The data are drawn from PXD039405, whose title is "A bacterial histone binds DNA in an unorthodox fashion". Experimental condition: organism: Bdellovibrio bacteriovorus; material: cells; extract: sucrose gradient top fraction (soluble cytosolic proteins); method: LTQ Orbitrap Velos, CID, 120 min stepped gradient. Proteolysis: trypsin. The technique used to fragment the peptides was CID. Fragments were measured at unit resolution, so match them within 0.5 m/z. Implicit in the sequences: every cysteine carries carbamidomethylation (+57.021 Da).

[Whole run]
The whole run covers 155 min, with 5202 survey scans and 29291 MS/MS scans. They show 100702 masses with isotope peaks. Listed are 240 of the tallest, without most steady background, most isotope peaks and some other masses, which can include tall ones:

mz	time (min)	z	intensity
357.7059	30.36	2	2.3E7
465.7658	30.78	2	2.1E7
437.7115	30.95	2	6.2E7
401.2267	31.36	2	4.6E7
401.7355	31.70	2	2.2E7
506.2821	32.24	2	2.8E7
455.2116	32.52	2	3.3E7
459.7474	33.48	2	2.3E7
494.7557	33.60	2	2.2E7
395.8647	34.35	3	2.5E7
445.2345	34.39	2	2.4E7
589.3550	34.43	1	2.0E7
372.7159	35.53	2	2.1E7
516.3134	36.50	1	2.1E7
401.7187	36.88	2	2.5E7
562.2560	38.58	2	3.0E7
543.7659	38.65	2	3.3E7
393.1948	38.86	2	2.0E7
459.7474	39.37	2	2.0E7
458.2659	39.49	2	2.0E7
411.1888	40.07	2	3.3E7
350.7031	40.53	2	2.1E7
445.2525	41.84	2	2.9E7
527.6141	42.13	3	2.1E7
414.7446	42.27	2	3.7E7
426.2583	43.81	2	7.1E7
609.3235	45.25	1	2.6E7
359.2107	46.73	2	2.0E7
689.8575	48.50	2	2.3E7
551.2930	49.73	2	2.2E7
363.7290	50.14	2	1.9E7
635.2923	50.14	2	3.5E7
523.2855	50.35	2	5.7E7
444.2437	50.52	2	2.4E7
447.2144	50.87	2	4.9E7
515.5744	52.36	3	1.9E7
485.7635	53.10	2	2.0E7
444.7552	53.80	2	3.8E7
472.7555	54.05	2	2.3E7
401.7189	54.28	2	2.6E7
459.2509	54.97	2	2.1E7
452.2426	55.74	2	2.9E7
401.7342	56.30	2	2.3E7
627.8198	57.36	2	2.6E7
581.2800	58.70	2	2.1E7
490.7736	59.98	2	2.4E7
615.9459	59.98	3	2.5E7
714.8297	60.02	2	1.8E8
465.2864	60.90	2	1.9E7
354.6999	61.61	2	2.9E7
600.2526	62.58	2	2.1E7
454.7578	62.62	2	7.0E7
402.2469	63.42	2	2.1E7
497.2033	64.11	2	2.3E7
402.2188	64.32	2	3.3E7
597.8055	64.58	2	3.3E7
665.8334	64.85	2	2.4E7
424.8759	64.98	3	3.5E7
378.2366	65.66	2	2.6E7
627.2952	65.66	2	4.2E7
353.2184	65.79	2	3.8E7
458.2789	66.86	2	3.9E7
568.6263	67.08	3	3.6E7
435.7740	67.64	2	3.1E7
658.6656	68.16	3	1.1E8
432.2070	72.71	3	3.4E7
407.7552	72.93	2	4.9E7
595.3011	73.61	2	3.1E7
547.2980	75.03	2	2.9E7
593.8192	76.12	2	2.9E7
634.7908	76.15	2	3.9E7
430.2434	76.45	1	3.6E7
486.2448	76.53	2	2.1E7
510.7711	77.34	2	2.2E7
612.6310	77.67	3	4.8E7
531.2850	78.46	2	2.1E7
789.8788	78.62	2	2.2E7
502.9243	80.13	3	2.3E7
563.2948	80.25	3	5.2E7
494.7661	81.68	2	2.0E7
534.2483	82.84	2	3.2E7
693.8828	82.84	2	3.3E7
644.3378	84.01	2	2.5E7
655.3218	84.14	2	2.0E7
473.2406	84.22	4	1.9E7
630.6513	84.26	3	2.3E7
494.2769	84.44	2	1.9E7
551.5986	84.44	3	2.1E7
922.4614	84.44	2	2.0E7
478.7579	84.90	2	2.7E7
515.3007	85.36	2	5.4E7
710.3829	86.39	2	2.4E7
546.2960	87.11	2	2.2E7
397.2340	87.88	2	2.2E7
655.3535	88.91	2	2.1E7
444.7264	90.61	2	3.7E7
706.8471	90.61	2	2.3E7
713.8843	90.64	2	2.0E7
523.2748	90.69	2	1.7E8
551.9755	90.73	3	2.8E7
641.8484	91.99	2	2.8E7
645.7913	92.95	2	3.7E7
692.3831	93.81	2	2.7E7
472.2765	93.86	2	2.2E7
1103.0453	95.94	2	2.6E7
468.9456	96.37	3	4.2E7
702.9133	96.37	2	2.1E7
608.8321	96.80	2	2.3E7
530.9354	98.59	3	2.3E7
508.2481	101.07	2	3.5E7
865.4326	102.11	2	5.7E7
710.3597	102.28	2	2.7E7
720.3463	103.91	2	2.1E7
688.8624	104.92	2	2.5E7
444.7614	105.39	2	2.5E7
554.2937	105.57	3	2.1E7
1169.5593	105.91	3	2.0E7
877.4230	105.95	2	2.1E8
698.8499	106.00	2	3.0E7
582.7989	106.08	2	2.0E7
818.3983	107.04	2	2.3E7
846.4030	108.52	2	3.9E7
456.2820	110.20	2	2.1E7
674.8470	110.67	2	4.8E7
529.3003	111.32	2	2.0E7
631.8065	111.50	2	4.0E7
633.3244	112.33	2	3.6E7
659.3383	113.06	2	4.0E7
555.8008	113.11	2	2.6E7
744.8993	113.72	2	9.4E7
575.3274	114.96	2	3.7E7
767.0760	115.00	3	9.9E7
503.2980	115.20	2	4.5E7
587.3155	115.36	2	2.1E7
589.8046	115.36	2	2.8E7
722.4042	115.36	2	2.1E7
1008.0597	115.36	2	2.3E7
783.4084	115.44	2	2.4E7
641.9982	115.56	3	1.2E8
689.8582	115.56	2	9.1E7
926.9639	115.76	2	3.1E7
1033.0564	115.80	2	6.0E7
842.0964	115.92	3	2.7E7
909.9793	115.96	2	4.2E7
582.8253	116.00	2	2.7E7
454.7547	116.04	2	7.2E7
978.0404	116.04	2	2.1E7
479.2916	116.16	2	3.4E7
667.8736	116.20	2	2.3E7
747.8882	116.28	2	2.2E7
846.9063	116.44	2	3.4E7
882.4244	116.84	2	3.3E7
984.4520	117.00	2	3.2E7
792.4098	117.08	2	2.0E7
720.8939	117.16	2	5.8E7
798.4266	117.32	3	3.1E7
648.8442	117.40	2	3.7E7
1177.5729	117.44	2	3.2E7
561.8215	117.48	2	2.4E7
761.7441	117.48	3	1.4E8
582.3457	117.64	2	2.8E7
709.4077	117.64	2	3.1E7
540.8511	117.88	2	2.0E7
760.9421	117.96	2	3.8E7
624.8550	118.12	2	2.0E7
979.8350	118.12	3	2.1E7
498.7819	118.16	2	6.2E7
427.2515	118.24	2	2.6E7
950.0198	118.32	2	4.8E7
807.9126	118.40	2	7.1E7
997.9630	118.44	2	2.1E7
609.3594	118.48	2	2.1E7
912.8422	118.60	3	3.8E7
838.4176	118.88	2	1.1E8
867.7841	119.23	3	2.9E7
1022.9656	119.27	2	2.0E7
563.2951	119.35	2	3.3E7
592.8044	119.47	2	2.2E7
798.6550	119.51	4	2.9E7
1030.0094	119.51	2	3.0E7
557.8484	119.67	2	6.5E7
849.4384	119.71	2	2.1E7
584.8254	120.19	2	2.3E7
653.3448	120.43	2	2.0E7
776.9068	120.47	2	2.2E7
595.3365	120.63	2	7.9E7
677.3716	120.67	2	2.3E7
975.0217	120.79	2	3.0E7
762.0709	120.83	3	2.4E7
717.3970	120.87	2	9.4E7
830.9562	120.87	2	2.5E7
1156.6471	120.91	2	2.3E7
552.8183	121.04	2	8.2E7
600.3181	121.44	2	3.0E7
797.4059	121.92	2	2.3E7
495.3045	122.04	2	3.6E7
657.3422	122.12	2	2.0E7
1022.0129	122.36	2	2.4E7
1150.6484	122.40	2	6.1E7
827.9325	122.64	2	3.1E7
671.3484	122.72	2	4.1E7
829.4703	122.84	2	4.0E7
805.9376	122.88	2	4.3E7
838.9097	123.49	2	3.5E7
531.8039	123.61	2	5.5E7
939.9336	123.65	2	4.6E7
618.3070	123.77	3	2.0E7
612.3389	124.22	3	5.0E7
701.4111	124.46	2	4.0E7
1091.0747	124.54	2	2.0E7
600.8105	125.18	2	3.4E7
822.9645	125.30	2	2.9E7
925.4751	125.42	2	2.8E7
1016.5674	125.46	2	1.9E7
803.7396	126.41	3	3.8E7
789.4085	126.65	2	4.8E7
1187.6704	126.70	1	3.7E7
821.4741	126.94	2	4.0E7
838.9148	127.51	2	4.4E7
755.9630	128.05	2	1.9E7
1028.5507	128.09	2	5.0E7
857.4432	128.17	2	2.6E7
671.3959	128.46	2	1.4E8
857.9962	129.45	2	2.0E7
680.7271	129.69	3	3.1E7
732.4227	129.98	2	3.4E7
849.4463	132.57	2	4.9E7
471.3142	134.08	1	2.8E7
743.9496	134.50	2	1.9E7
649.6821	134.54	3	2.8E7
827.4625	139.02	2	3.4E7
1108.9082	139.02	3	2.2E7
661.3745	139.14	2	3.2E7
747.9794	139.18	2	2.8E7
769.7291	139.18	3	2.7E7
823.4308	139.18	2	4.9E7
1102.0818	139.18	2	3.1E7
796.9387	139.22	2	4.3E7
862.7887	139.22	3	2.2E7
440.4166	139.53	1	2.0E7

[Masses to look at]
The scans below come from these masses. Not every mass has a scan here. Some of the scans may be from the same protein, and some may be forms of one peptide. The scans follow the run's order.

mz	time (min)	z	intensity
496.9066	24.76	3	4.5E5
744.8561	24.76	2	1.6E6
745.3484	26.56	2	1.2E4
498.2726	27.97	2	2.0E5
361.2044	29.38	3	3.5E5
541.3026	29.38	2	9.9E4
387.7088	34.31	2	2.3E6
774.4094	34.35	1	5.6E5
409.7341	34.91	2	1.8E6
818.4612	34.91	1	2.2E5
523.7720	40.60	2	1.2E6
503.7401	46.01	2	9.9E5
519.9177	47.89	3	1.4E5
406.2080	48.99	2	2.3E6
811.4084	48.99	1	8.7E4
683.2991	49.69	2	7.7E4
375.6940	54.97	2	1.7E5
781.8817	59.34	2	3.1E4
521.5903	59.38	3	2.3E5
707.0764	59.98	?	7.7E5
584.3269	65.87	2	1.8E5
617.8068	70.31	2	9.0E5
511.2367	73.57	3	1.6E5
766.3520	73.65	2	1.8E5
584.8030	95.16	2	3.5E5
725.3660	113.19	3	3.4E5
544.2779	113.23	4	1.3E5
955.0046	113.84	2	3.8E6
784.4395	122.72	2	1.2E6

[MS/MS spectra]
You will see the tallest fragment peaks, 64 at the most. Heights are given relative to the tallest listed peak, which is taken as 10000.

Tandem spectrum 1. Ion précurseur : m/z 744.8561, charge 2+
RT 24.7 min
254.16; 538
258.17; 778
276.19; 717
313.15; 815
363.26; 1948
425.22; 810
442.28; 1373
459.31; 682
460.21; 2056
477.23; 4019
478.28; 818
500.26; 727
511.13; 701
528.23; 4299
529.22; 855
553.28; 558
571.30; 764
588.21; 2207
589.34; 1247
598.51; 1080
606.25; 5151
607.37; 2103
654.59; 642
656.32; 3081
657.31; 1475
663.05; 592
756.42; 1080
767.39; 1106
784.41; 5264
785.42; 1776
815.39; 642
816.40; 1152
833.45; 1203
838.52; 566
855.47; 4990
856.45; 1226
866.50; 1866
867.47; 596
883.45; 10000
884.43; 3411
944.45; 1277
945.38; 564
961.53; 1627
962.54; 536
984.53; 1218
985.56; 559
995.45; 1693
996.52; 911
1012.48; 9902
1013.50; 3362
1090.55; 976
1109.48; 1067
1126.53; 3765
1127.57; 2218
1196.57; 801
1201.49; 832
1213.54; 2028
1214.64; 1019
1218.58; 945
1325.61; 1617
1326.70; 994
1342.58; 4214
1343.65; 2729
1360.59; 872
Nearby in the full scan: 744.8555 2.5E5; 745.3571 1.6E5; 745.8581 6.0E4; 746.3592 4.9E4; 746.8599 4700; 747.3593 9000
Peak identities: 276.19: y2, 363.26: y3, 477.23: y4, 606.25: y5, 833.45: y7, 961.53: y8, 1090.55: y9, 1218.58: y10, 528.23: b4, 656.32: b5, 784.41: b6, 883.45: b7, 442.28: b7^2+, 1012.48: b8, 1126.53: b9, 1213.54: b10, 1342.58: b11, 258.17: y2-18, 459.31: y4-18, 460.21: y4-17, 588.21: y5-18, 815.39: y7-18, 816.40: y7-17, 944.45: y8-17, 1201.49: y10-17, 254.16: b2-17, 511.13: b4-17, 767.39: b6-17, 866.50: b7-17, 995.45: b8-17, 1109.48: b9-17, 1196.57: b10-17, 1325.61: b11-17, 500.26: a4, 756.42: a6, 984.53: a8, 478.28: y4 isotope, 529.22: b4 isotope, 607.37: y5 isotope, 657.31: b5 isotope, 785.42: b6 isotope, 867.47: b7-17 isotope, 884.43: b7 isotope, 945.38: y8-17 isotope, 962.54: y8 isotope, 996.52: b8-17 isotope, 1013.50: b8 isotope, 1127.57: b9 isotope, 1214.64: b10 isotope, 1326.70: b11-17 isotope, 1343.65: b11 isotope
Possible sequences:
- NRQEQQVENSEK (very high)
Source protein: Uncharacterized protein (Bd2726, Q6MJP4)

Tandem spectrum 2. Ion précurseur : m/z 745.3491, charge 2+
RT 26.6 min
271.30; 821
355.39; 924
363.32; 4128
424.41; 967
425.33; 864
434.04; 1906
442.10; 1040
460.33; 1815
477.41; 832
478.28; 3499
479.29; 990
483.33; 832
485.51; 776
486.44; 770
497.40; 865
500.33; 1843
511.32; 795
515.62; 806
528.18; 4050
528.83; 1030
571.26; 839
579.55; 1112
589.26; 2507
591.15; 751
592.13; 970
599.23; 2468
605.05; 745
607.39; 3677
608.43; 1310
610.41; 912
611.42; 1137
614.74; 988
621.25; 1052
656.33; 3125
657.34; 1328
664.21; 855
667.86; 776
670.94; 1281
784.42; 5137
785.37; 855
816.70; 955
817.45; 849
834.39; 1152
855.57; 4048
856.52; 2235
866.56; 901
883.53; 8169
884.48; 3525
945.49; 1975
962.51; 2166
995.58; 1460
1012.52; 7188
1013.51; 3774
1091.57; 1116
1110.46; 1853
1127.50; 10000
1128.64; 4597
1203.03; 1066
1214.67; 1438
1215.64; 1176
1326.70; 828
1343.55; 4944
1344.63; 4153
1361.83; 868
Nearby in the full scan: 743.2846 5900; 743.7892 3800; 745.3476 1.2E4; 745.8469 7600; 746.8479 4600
Relative to scan 1, this peptide measures about 0.99 Da heavier. Shared peaks include that scan's b4, b5, b6, b7, b8 and y3.
Peak identities: 363.32: y3, 478.28: y4, 607.39: y5, 834.39: y7, 962.51: y8, 1091.57: y9, 610.41: y10^2+, 271.30: b2, 528.18: b4, 656.33: b5, 784.42: b6, 883.53: b7, 1012.52: b8, 1127.50: b9, 1214.67: b10, 1343.55: b11, 460.33: y4-18, 589.26: y5-18, 817.45: y7-17, 945.49: y8-17, 511.32: b4-17, 866.56: b7-17, 995.58: b8-17, 1110.46: b9-17, 1326.70: b11-17, 500.33: a4, 479.29: y4 isotope, 608.43: y5 isotope, 657.34: b5 isotope, 785.37: b6 isotope, 884.48: b7 isotope, 1013.51: b8 isotope, 1128.64: b9 isotope, 1215.64: b10 isotope, 1344.63: b11 isotope
Possible sequences:
- NRQEQQVEN[Deamidated]SEK (very high)
Source protein: Uncharacterized protein (Bd2726, Q6MJP4)

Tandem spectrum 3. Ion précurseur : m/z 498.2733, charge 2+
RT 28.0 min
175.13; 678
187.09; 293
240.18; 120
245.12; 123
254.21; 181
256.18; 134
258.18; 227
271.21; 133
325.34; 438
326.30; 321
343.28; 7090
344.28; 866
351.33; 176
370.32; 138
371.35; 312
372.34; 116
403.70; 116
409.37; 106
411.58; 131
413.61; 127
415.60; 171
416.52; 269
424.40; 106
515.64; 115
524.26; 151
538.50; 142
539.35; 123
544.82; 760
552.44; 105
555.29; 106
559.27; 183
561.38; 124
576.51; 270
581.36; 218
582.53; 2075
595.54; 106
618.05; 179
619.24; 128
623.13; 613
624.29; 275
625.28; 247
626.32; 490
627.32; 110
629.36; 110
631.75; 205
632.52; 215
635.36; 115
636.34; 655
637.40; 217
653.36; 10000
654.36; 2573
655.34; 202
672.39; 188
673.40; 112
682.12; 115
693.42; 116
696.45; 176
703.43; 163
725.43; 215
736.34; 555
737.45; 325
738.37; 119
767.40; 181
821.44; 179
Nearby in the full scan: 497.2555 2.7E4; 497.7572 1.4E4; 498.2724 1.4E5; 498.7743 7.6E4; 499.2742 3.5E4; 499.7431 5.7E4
Peak identities: 175.13: y1, 343.28: y3, 626.32: y6, 725.43: y7, 653.36: b6, 636.34: b6-17, 627.32: y6 isotope, 637.40: b6-17 isotope, 654.36: b6 isotope
Possible sequences:
- NRVPADPAR (very high)
Source protein: Uncharacterized protein (Bd2726, Q6MJP4)

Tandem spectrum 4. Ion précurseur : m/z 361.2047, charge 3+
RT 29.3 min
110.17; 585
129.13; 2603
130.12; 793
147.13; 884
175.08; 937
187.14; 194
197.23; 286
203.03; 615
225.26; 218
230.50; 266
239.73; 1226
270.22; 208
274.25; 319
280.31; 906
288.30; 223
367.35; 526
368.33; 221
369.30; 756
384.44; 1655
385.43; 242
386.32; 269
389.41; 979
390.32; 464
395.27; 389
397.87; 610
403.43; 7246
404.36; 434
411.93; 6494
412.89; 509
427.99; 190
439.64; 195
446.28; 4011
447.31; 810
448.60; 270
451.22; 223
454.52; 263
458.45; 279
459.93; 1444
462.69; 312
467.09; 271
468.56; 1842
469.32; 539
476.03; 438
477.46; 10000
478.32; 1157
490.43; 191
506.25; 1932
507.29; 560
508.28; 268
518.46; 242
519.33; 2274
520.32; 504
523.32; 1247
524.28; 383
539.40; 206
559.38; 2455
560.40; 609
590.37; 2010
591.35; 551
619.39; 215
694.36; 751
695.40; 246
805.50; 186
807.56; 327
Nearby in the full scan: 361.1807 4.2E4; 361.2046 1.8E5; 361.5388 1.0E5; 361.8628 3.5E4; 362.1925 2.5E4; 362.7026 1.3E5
Peak identities: 147.13: y1, 389.41: y3, 446.28: y4, 559.38: y5, 280.31: y5^2+, 384.44: y7^2+, 477.46: y9^2+, 386.32: b4, 523.32: b5, 175.08: b5^3+, 411.93: b8^2+, 129.13: y1-18, 506.25: b5-17, 619.39: b6-17, 468.56: b9^2+ or y9-18^2+, 110.17: imm(H), 447.31: y4 isotope, 507.29: b5-17 isotope, 524.28: b5 isotope, 560.40: y5 isotope
Possible sequences:
- KGEAHIGELK (very high)
Source protein: Ribonuclease Y 1 (rny1, Q6MNQ3)

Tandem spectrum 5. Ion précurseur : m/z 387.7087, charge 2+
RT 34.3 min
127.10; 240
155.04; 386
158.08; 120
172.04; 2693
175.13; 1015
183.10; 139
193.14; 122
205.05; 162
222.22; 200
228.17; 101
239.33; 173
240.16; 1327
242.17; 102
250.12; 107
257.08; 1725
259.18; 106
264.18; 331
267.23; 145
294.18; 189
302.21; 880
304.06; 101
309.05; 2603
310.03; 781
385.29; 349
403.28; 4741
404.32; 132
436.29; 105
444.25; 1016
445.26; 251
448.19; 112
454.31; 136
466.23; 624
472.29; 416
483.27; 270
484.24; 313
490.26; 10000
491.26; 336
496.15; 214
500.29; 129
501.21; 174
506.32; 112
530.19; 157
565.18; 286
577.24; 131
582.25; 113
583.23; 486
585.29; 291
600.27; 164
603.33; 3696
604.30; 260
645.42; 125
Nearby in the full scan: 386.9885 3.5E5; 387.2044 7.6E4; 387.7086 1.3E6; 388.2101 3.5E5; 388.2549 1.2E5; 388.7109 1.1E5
Peak identities: 175.13: y1, 403.28: y3, 490.26: y4, 603.33: y5, 302.21: y5^2+, 172.04: b2, 385.29: y3-18, 472.29: y4-18, 585.29: y5-18, 155.04: b2-17, 483.27: b5-18, 484.24: b5-17, 583.23: b6-17, 257.08: a3 or y2-17, 404.32: y3 isotope, 491.26: y4 isotope, 604.30: y5 isotope
Possible sequences:
- GNLSEVR (very high)
Source protein: Uncharacterized protein (Bd2726, Q6MJP4)

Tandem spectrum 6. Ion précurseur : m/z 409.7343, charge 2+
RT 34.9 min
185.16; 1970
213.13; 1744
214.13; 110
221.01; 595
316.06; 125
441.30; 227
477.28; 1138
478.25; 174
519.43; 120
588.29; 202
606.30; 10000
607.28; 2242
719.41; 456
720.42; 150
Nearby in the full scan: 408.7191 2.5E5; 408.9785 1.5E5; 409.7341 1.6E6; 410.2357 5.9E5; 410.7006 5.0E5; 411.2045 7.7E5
Peak identities: 477.28: y5, 606.30: y6, 719.41: y7, 213.13: b2, 441.30: b4, 588.29: y6-18, 185.16: a2, 478.25: y5 isotope, 607.28: y6 isotope, 720.42: y7 isotope
Possible sequences:
- VIEVGSSK (very high)
Source protein: Uncharacterized protein (Bd2726, Q6MJP4)

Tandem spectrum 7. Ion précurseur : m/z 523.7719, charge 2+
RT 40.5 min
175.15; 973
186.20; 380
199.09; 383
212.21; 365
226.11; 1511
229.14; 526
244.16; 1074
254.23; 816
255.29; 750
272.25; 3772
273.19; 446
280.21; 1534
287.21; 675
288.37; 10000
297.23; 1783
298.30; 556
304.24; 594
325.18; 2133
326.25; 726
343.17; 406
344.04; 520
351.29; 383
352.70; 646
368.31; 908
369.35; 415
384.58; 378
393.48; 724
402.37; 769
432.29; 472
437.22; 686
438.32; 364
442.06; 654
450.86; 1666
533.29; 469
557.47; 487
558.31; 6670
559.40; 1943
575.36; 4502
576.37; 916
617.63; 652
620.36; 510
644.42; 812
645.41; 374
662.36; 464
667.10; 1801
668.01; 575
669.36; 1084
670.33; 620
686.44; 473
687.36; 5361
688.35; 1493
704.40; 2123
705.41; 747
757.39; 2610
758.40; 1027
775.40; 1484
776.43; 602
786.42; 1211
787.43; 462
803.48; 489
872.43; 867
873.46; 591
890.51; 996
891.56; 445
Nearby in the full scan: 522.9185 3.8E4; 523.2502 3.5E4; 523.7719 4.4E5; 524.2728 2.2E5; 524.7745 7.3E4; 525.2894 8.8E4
Peak identities: 175.15: y1, 272.25: y2, 575.36: y4, 288.37: y4^2+, 704.40: y5, 352.70: y5^2+, 803.48: y6, 402.37: y6^2+, 244.16: b2, 343.17: b3, 775.40: b6, 872.43: b7, 254.23: y2-18, 558.31: y4-17, 686.44: y5-18, 687.36: y5-17, 786.42: y6-17, 226.11: b2-18, 325.18: b3-18, 757.39: b6-18, 559.40: y4-17 isotope, 576.37: y4 isotope, 688.35: y5-17 isotope, 705.41: y5 isotope, 776.43: b6 isotope, 787.43: y6-17 isotope, 873.46: b7 isotope
Possible sequences:
- ENVEFRPR (high)
Source protein: Uncharacterized protein (Bd2726, Q6MJP4)

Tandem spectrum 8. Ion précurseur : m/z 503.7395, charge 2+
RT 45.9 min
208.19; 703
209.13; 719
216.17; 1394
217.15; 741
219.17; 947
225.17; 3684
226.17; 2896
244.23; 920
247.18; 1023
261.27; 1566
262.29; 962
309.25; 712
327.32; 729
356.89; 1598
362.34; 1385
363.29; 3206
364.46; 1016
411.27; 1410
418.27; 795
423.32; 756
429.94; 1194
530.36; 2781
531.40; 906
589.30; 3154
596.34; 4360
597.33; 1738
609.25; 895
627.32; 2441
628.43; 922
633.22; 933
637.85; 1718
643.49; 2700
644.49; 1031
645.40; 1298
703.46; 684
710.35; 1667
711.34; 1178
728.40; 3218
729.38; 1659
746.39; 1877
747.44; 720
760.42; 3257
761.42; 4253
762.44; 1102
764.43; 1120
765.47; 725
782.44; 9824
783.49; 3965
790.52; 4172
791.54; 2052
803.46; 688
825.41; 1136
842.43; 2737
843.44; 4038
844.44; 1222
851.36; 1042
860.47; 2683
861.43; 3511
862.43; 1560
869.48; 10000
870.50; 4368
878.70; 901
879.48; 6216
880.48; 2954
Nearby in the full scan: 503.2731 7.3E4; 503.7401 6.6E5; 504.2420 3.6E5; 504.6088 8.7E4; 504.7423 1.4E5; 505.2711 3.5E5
Peak identities: 261.27: y2, 362.34: y3, 596.34: y5, 782.44: y6, 869.48: y7, 225.17: b2, 411.27: b3, 645.40: b5, 746.39: b6, 860.47: b7, 244.23: y2-17, 764.43: y6-18, 208.19: b2-17, 627.32: b5-18, 728.40: b6-18, 842.43: b7-18, 843.44: b7-17, 597.33: y5 isotope, 628.43: b5-18 isotope, 729.38: b6-18 isotope, 747.44: b6 isotope, 783.49: y6 isotope, 844.44: b7-17 isotope, 870.50: y7 isotope
Possible sequences:
- HSWSFTNK (very high)
Source protein: Uncharacterized protein (Bd2726, Q6MJP4)

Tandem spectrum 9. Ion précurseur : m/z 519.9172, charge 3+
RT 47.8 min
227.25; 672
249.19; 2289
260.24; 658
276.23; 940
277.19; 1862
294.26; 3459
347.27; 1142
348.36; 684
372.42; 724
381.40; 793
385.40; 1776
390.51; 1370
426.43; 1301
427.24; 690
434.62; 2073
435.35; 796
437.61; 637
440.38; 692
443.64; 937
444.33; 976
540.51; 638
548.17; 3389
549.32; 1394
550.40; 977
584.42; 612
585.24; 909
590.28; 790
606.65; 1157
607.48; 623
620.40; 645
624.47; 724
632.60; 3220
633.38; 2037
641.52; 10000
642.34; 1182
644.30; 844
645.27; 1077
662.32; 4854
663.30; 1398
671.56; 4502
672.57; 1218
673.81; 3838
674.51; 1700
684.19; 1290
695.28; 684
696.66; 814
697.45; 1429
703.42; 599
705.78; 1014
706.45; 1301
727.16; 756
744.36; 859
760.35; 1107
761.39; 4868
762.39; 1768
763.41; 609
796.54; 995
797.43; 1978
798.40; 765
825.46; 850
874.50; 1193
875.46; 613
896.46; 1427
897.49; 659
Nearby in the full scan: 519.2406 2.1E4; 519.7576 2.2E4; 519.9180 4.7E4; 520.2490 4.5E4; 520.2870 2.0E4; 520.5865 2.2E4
Peak identities: 347.27: y3, 548.17: y5, 662.32: y6, 761.39: y7, 381.40: y7^2+, 874.50: y8, 584.42: y11^2+, 641.52: y12^2+, 705.78: y13^2+, 277.19: b2, 585.24: b5, 797.43: b7, 896.46: b8, 606.65: b11^2+, 644.30: y6-18, 645.27: y6-17, 744.36: y7-17, 249.19: a2, 663.30: y6 isotope, 762.39: y7 isotope, 798.40: b7 isotope, 875.46: y8 isotope, 897.49: b8 isotope
Possible sequences:
- FENGHVLVNSNGDR (very high)
Source protein: Uncharacterized protein (Bd2726, Q6MJP4)

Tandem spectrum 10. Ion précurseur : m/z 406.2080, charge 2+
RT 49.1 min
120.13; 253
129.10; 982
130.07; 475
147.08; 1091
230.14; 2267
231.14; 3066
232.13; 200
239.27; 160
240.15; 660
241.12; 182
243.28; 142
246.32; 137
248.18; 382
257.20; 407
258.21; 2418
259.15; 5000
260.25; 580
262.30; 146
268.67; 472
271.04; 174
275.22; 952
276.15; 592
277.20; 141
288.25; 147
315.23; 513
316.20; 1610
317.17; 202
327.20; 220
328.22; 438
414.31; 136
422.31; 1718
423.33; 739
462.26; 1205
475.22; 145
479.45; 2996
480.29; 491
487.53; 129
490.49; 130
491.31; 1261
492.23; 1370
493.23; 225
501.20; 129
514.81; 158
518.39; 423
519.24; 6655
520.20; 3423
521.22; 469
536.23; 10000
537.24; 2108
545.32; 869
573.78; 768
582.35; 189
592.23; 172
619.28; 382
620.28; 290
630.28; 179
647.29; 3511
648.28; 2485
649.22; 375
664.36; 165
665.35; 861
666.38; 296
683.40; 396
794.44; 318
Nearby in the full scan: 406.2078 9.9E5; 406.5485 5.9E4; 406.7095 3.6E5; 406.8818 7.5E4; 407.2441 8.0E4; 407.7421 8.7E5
Peak identities: 147.08: y1, 275.22: y2, 422.31: y3, 479.45: y4, 240.15: y4^2+, 536.23: y5, 268.67: y5^2+, 683.40: y6, 276.15: b2, 665.35: b6, 129.10: y1-18, 257.20: y2-18, 462.26: y4-17, 518.39: y5-18, 259.15: b2-17, 315.23: b3-18, 316.20: b3-17, 647.29: b6-18, 248.18: a2, 258.21: y2-17 or b2-18, 519.24: b5-18 or y5-17, 120.13: imm(F), 480.29: y4 isotope
Possible sequences:
- QFGGFQK (very high)
Source protein: Uncharacterized protein (Bd2726, Q6MJP4)

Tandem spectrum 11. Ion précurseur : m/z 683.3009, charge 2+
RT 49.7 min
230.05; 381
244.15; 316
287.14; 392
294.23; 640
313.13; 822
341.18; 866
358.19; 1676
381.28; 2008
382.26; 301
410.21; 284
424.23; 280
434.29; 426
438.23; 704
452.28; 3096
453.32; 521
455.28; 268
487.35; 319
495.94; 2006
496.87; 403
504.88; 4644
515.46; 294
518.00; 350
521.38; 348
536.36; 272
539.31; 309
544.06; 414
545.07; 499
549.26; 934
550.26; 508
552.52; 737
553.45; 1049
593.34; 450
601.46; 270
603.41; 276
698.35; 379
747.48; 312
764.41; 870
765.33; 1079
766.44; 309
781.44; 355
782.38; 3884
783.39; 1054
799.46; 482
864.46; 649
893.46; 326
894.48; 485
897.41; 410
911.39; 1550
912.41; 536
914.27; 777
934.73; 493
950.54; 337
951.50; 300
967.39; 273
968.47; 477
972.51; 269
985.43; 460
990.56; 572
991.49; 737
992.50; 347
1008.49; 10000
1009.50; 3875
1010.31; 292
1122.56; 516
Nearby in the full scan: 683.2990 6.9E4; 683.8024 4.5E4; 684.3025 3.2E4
Peak identities: 294.23: y2, 381.28: y3, 452.28: y4, 782.38: y7, 911.39: y8, 1008.49: y9, 504.88: y9^2+, 1122.56: y10, 244.15: b3, 358.19: b4, 455.28: b5, 698.35: b7, 799.46: b8, 985.43: b10, 434.29: y4-18, 549.26: y5-18, 764.41: y7-18, 765.33: y7-17, 893.46: y8-18, 894.48: y8-17, 990.56: y9-18, 991.49: y9-17, 495.94: y9-18^2+, 341.18: b4-17, 438.23: b5-17, 781.44: b8-18, 897.41: b9-17, 967.39: b10-18, 968.47: b10-17, 382.26: y3 isotope, 453.32: y4 isotope, 766.44: y7-17 isotope, 783.39: y7 isotope, 912.41: y8 isotope, 992.50: y9-17 isotope, 1009.50: y9 isotope
Possible sequences:
- AGDNPENTN[Deamidated]ASFK (very high)
Source protein: Uncharacterized protein (Bd2726, Q6MJP4)

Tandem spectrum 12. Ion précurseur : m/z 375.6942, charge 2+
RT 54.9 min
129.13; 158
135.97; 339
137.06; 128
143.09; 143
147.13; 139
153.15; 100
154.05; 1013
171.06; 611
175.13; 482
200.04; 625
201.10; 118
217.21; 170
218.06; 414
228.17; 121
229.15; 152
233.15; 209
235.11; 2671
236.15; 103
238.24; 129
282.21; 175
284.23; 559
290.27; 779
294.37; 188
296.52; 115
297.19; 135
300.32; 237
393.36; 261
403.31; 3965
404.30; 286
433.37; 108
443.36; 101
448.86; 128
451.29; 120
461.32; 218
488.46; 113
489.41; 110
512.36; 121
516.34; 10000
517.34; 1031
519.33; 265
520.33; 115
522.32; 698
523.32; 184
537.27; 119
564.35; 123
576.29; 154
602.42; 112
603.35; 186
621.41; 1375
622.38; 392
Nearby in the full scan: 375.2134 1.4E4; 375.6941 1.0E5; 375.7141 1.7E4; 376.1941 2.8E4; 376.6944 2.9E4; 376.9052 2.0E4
Peak identities: 516.34: y5, 235.11: b2, 403.31: b4, 404.30: b4 isotope
Possible sequences:
- SFAPNSK (moderate)
Source protein: Uncharacterized protein (Bd2726, Q6MJP4), if the peptide is right

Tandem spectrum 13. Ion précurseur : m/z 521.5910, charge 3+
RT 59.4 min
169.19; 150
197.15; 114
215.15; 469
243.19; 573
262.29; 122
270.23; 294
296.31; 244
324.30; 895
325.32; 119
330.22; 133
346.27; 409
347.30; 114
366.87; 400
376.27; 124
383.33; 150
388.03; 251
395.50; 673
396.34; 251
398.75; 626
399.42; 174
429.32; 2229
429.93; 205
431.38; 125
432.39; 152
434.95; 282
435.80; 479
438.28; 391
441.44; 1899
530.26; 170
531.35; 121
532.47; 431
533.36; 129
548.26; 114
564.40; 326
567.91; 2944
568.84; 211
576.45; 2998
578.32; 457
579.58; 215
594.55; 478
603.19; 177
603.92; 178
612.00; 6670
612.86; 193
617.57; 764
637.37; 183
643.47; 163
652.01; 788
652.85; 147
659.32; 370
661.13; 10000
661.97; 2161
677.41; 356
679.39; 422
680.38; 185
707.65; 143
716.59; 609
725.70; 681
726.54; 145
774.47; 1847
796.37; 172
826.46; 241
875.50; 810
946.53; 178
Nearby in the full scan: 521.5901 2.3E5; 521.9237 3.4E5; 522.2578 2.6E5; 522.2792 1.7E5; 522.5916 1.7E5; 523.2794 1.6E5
Peak identities: 774.47: y6, 532.47: y9^2+, 567.91: y10^2+, 661.13: y12^2+, 725.70: y13^2+, 243.19: b2, 429.32: b4, 395.50: b8^2+
Possible sequences:
- LESVAAMSQDEARR (very high)
Source protein: Ribonuclease Y 1 (rny1, Q6MNQ3)

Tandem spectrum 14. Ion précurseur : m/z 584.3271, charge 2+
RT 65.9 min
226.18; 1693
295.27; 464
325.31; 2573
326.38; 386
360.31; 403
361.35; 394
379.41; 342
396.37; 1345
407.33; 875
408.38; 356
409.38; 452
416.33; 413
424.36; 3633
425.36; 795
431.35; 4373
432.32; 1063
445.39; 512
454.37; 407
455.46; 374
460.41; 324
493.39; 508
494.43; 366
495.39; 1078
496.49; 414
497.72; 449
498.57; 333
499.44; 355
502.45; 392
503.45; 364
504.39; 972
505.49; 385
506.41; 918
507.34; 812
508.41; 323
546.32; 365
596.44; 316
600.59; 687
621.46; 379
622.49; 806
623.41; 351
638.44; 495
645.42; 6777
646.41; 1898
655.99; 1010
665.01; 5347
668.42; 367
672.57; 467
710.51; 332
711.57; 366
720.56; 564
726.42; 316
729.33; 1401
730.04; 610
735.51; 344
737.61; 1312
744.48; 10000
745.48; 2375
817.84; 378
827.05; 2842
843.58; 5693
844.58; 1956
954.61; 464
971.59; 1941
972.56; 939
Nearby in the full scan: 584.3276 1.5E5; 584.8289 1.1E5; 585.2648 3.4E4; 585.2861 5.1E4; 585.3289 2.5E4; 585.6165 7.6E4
Peak identities: 360.31: y3, 431.35: y4, 546.32: y5, 645.42: y6, 744.48: y7, 843.58: y8, 971.59: y9, 325.31: b3, 424.36: b4, 622.49: b6, 737.61: b7, 726.42: y7-18, 954.61: y9-17, 407.33: b4-17, 506.41: b5-17, 720.56: b7-17, 396.37: a4, 495.39: a5, 425.36: b4 isotope, 432.32: y4 isotope, 623.41: b6 isotope, 646.41: y6 isotope, 745.48: y7 isotope, 844.58: y8 isotope, 972.56: y9 isotope
Possible sequences:
- VPQVVVDAQGR (very high)
Source protein: Cell wall surface anchor family protein (Bd0705, Q6MPY3)

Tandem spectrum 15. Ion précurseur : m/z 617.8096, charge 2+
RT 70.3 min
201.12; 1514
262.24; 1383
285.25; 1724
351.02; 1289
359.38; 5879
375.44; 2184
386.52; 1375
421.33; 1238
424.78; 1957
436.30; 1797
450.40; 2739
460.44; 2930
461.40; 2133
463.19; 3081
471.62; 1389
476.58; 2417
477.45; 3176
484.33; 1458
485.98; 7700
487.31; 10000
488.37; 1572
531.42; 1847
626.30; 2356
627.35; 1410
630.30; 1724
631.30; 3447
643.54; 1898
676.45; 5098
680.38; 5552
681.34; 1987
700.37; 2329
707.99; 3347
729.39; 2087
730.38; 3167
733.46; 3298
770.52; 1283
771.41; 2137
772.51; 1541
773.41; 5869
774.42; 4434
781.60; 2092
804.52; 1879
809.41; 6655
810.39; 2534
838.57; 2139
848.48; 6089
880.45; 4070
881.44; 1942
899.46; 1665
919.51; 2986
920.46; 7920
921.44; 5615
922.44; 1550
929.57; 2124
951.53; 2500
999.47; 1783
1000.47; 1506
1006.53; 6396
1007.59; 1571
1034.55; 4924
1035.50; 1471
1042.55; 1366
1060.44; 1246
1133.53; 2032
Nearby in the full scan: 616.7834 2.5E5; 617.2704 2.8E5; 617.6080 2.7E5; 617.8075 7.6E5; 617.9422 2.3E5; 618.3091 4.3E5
Peak identities: 262.24: y2, 375.44: y3, 676.45: y6, 804.52: y7, 919.51: y8, 460.44: y8^2+, 1034.55: y9, 201.12: b2, 630.30: b6, 729.39: b7, 1060.44: b10, 1042.55: b10-18, 1035.50: y9 isotope
Possible sequences:
- VTDDQAVMLSR (high)
- EVSADM[Oxidation]VQALR (very low)
More than one peptide fits the precursor and some of the fragments.
Source protein: Ribonuclease Y 1 (rny1, Q6MNQ3)

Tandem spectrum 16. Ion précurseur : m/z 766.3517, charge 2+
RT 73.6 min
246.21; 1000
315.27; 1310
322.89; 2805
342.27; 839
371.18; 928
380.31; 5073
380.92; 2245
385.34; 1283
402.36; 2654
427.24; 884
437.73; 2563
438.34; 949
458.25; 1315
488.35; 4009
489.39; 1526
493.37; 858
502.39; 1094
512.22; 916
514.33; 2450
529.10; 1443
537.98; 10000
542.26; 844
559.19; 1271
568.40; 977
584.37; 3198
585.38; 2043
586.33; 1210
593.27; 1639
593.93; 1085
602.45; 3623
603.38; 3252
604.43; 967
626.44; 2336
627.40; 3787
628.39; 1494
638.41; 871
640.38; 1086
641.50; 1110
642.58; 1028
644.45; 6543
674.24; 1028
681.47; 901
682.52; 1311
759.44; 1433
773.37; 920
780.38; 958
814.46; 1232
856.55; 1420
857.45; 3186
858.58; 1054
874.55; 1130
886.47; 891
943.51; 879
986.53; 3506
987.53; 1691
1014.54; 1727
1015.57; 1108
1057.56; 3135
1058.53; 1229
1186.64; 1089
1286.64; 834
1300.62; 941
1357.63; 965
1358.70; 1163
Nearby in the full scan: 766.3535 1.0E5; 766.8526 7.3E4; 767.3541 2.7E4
Peak identities: 246.21: y2, 402.36: y3, 644.45: y5, 759.44: y6, 380.31: y6^2+, 874.55: y7, 437.73: y7^2+, 502.39: y8^2+, 537.98: y9^2+, 602.45: y10^2+, 458.25: b4, 773.37: b7, 1286.64: b11, 1357.63: b12, 385.34: y3-17, 514.33: y4-17, 626.44: y5-18, 627.40: y5-17, 856.55: y7-18, 857.45: y7-17, 986.53: y8-17, 1057.56: y9-17, 1186.64: y10-17, 1300.62: y11-17, 512.22: b5-17, 640.38: b6-18, 628.39: y5-17 isotope, 858.58: y7-17 isotope, 987.53: y8-17 isotope, 1058.53: y9-17 isotope
Possible sequences:
- DVNEAEDDLERAR (very high)
Source protein: Uncharacterized protein (Bd2726, Q6MJP4)

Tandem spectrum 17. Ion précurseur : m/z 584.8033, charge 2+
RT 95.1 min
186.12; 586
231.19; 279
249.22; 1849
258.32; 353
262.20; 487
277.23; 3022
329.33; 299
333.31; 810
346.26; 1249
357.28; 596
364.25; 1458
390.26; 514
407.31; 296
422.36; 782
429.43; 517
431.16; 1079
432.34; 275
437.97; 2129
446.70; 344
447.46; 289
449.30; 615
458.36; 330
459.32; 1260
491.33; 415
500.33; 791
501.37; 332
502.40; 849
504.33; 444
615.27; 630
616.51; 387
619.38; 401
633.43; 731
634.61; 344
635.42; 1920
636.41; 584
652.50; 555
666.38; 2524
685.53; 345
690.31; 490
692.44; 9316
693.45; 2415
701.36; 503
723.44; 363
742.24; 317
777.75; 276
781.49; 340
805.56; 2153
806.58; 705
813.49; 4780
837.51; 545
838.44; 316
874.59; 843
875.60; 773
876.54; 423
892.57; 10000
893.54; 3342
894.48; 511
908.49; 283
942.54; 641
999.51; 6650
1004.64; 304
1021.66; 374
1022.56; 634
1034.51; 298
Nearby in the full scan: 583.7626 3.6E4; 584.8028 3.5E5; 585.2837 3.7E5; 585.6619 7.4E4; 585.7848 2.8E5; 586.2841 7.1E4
Peak identities: 422.36: y3, 635.42: y5, 692.44: y6, 805.56: y7, 892.57: y8, 1021.66: y9, 277.23: b2, 364.25: b3, 633.43: b6, 894.48: b8, 1022.56: b9, 258.32: y2-17, 874.59: y8-18, 437.97: y8-18^2+, 502.40: y9-18^2+, 346.26: b3-18, 459.32: b4-18, 249.22: a2, 449.30: a4, 634.61: b6 isotope, 636.41: y5 isotope, 693.45: y6 isotope, 806.58: y7 isotope, 893.54: y8 isotope
Possible sequences:
- FESLGVNFQK (very high)
Source protein: Lactoylglutathione lyase (gloA, Q6MJD2)

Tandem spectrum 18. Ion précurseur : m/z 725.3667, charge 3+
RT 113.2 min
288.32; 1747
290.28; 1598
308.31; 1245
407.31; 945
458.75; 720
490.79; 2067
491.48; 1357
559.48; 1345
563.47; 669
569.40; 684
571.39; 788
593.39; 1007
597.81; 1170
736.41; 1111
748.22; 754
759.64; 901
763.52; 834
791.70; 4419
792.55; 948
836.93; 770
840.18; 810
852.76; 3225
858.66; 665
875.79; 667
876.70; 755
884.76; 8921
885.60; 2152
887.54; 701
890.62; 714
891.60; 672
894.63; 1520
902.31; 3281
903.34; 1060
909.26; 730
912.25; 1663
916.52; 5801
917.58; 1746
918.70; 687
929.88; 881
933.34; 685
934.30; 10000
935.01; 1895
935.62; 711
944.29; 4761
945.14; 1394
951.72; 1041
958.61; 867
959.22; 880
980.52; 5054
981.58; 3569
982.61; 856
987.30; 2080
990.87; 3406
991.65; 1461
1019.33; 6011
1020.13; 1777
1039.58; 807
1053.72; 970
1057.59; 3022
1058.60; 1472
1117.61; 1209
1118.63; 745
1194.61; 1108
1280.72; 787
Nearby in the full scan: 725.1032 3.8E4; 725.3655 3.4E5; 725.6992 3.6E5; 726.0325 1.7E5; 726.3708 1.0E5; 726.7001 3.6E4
Peak identities: 288.32: y2, 736.41: y6, 980.52: y8, 490.79: y8^2+, 1117.61: y9, 559.48: y9^2+, 1280.72: y10, 748.22: y12^2+, 791.70: y13^2+, 884.76: y14^2+, 934.30: y15^2+, 990.87: y16^2+, 1019.33: y17^2+, 308.31: b3, 407.31: b4, 593.39: b5, 894.63: b8, 1057.59: b9, 1194.61: b10, 597.81: b10^2+, 944.29: b16^2+, 290.28: b3-18, 763.52: b7-18, 1039.58: b9-18, 935.01: b16-18^2+, 981.58: y8 isotope, 1058.60: b9 isotope, 1118.63: y9 isotope
Possible sequences:
- HGIVWSTIYHPM[Oxidation]ATFELR (very high)
Source protein: Uncharacterized protein (Bd2726, Q6MJP4)

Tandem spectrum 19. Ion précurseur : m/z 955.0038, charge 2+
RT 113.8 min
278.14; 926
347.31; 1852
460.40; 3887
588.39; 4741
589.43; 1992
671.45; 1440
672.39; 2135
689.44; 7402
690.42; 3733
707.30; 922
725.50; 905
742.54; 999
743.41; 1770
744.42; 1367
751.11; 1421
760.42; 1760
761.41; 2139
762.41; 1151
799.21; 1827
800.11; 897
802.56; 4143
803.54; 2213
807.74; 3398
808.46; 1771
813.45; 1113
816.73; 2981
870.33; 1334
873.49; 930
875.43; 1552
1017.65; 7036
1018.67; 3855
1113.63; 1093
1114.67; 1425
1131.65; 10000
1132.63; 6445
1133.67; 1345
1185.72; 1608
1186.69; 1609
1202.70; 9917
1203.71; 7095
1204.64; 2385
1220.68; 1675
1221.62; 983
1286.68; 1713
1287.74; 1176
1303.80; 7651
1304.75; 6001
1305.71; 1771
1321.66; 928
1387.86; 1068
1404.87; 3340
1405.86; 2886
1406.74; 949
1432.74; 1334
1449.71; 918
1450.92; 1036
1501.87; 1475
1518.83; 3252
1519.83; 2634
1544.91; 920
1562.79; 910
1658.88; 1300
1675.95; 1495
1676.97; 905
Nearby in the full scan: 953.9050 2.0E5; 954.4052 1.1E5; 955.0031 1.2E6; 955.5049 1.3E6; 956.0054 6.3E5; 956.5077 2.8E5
Peak identities: 347.31: y3, 460.40: y4, 588.39: y6, 689.44: y7, 802.56: y8, 1017.65: y10, 1131.65: y11, 1202.70: y12, 1303.80: y13, 1404.87: y14, 1518.83: y15, 816.73: y16^2+, 873.49: y17^2+, 278.14: b2, 707.30: b6, 1220.68: b11, 1321.66: b12, 1449.71: b14, 1562.79: b15, 1675.95: b16, 671.45: y7-18, 672.39: y7-17, 1113.63: y11-18, 1114.67: y11-17, 1185.72: y12-17, 1387.86: y14-17, 1501.87: y15-17, 751.11: y15-18^2+, 760.42: b7-18, 761.41: b7-17, 875.43: b8-17, 1432.74: b14-17, 1544.91: b15-18, 1658.88: b16-17, 589.43: y6 isotope, 690.42: y7 isotope, 762.41: b7-17 isotope, 803.54: y8 isotope, 1018.67: y10 isotope, 1132.63: y11 isotope, 1203.71: y12 isotope, 1221.62: b11 isotope, 1304.75: y13 isotope, 1405.86: y14 isotope, 1519.83: y15 isotope, 1676.97: b16 isotope
Possible sequences:
- YNLNTTANSQLTGALLSK (very high)
Source protein: Uncharacterized protein (Bd2726, Q6MJP4)

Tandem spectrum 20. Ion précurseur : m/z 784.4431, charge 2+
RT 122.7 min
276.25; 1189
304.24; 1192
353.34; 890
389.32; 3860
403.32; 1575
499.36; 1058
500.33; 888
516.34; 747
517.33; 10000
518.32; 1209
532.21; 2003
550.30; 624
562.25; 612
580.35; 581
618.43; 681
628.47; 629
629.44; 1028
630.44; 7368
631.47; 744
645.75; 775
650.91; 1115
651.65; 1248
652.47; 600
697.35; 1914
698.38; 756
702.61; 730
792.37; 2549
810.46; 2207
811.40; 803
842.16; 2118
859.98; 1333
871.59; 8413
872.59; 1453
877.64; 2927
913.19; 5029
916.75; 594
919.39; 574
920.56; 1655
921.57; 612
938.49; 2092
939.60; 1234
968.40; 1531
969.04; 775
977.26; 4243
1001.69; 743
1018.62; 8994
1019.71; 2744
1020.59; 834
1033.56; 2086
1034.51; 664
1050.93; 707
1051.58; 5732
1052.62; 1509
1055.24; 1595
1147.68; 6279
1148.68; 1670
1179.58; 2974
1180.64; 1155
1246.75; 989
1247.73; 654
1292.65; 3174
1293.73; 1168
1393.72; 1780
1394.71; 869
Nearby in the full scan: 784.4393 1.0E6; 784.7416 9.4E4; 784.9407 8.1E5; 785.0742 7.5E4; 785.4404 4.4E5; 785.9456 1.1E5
Peak identities: 276.25: y2, 389.32: y3, 517.33: y4, 630.44: y5, 871.59: y7, 1018.62: y8, 1147.68: y9, 1246.75: y10, 550.30: b5, 697.35: b6, 810.46: b7, 938.49: b8, 1051.58: b9, 1179.58: b10, 1292.65: b11, 1393.72: b12, 499.36: y4-18, 1001.69: y8-17, 304.24: b3-18, 403.32: b4-18, 532.21: b5-18, 792.37: b7-18, 920.56: b8-18, 1033.56: b9-18, 518.32: y4 isotope, 631.47: y5 isotope, 698.38: b6 isotope, 811.40: b7 isotope, 872.59: y7 isotope, 939.60: b8 isotope, 1019.71: y8 isotope, 1052.62: b9 isotope, 1148.68: y9 isotope, 1180.64: b10 isotope, 1247.73: y10 isotope, 1293.73: b11 isotope, 1394.71: b12 isotope
Possible sequences:
- GYTVEFIQIKITR (very high)
Source protein: a variant or close relative of Uncharacterized protein (Bd2726, Q6MJP4)

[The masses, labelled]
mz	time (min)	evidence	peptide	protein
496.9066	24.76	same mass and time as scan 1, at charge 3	NRQEQQVENSEK	Uncharacterized protein (Q6MJP4)
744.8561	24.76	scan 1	NRQEQQVENSEK	Uncharacterized protein (Q6MJP4)
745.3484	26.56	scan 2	NRQEQQVEN[Deamidated]SEK	Uncharacterized protein (Q6MJP4)
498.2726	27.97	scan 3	NRVPADPAR	Uncharacterized protein (Q6MJP4)
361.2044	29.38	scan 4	KGEAHIGELK	rny1
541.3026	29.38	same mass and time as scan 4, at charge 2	KGEAHIGELK	rny1
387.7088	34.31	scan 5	GNLSEVR	Uncharacterized protein (Q6MJP4)
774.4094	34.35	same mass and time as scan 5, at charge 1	GNLSEVR	Uncharacterized protein (Q6MJP4)
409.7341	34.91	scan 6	VIEVGSSK	Uncharacterized protein (Q6MJP4)
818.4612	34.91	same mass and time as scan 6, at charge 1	VIEVGSSK	Uncharacterized protein (Q6MJP4)
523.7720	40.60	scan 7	ENVEFRPR	Uncharacterized protein (Q6MJP4)
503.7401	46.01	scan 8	HSWSFTNK	Uncharacterized protein (Q6MJP4)
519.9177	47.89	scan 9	FENGHVLVNSNGDR	Uncharacterized protein (Q6MJP4)
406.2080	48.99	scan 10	QFGGFQK	Uncharacterized protein (Q6MJP4)
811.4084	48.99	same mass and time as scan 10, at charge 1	QFGGFQK	Uncharacterized protein (Q6MJP4)
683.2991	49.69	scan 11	AGDNPENTN[Deamidated]ASFK	Uncharacterized protein (Q6MJP4)
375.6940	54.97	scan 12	SFAPNSK (uncertain)	Uncharacterized protein (Q6MJP4), if the peptide is right
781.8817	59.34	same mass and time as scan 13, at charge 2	LESVAAMSQDEARR	rny1
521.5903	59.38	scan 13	LESVAAMSQDEARR	rny1
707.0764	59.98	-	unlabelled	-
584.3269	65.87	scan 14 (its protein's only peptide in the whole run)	VPQVVVDAQGR	Cell wall surface anchor family protein (Q6MPY3) (rests on one peptide)
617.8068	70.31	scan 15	VTDDQAVMLSR	rny1
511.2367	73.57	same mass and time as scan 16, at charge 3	DVNEAEDDLERAR	Uncharacterized protein (Q6MJP4)
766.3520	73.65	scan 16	DVNEAEDDLERAR	Uncharacterized protein (Q6MJP4)
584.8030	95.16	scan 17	FESLGVNFQK	gloA
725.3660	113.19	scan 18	HGIVWSTIYHPM[Oxidation]ATFELR	Uncharacterized protein (Q6MJP4)
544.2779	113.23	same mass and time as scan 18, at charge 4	HGIVWSTIYHPM[Oxidation]ATFELR	Uncharacterized protein (Q6MJP4)
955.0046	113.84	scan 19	YNLNTTANSQLTGALLSK	Uncharacterized protein (Q6MJP4)
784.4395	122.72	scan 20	GYTVEFIQIKITR	a variant or close relative of Uncharacterized protein (Q6MJP4)

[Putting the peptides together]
- Scans 1, 2, 3, 5, 6, 7, 8, 9, 10, 11, 16, 18, 19 and 20: 13 peptides of Uncharacterized protein (Bd2726, Q6MJP4) or of its close relatives. Scan 12 may belong here too.
- Scans 4, 13 and 15: 3 peptides of Ribonuclease Y 1 (rny1, Q6MNQ3). These scans cover residues 133-142, 145-158 and 480-490 of its 521 residues.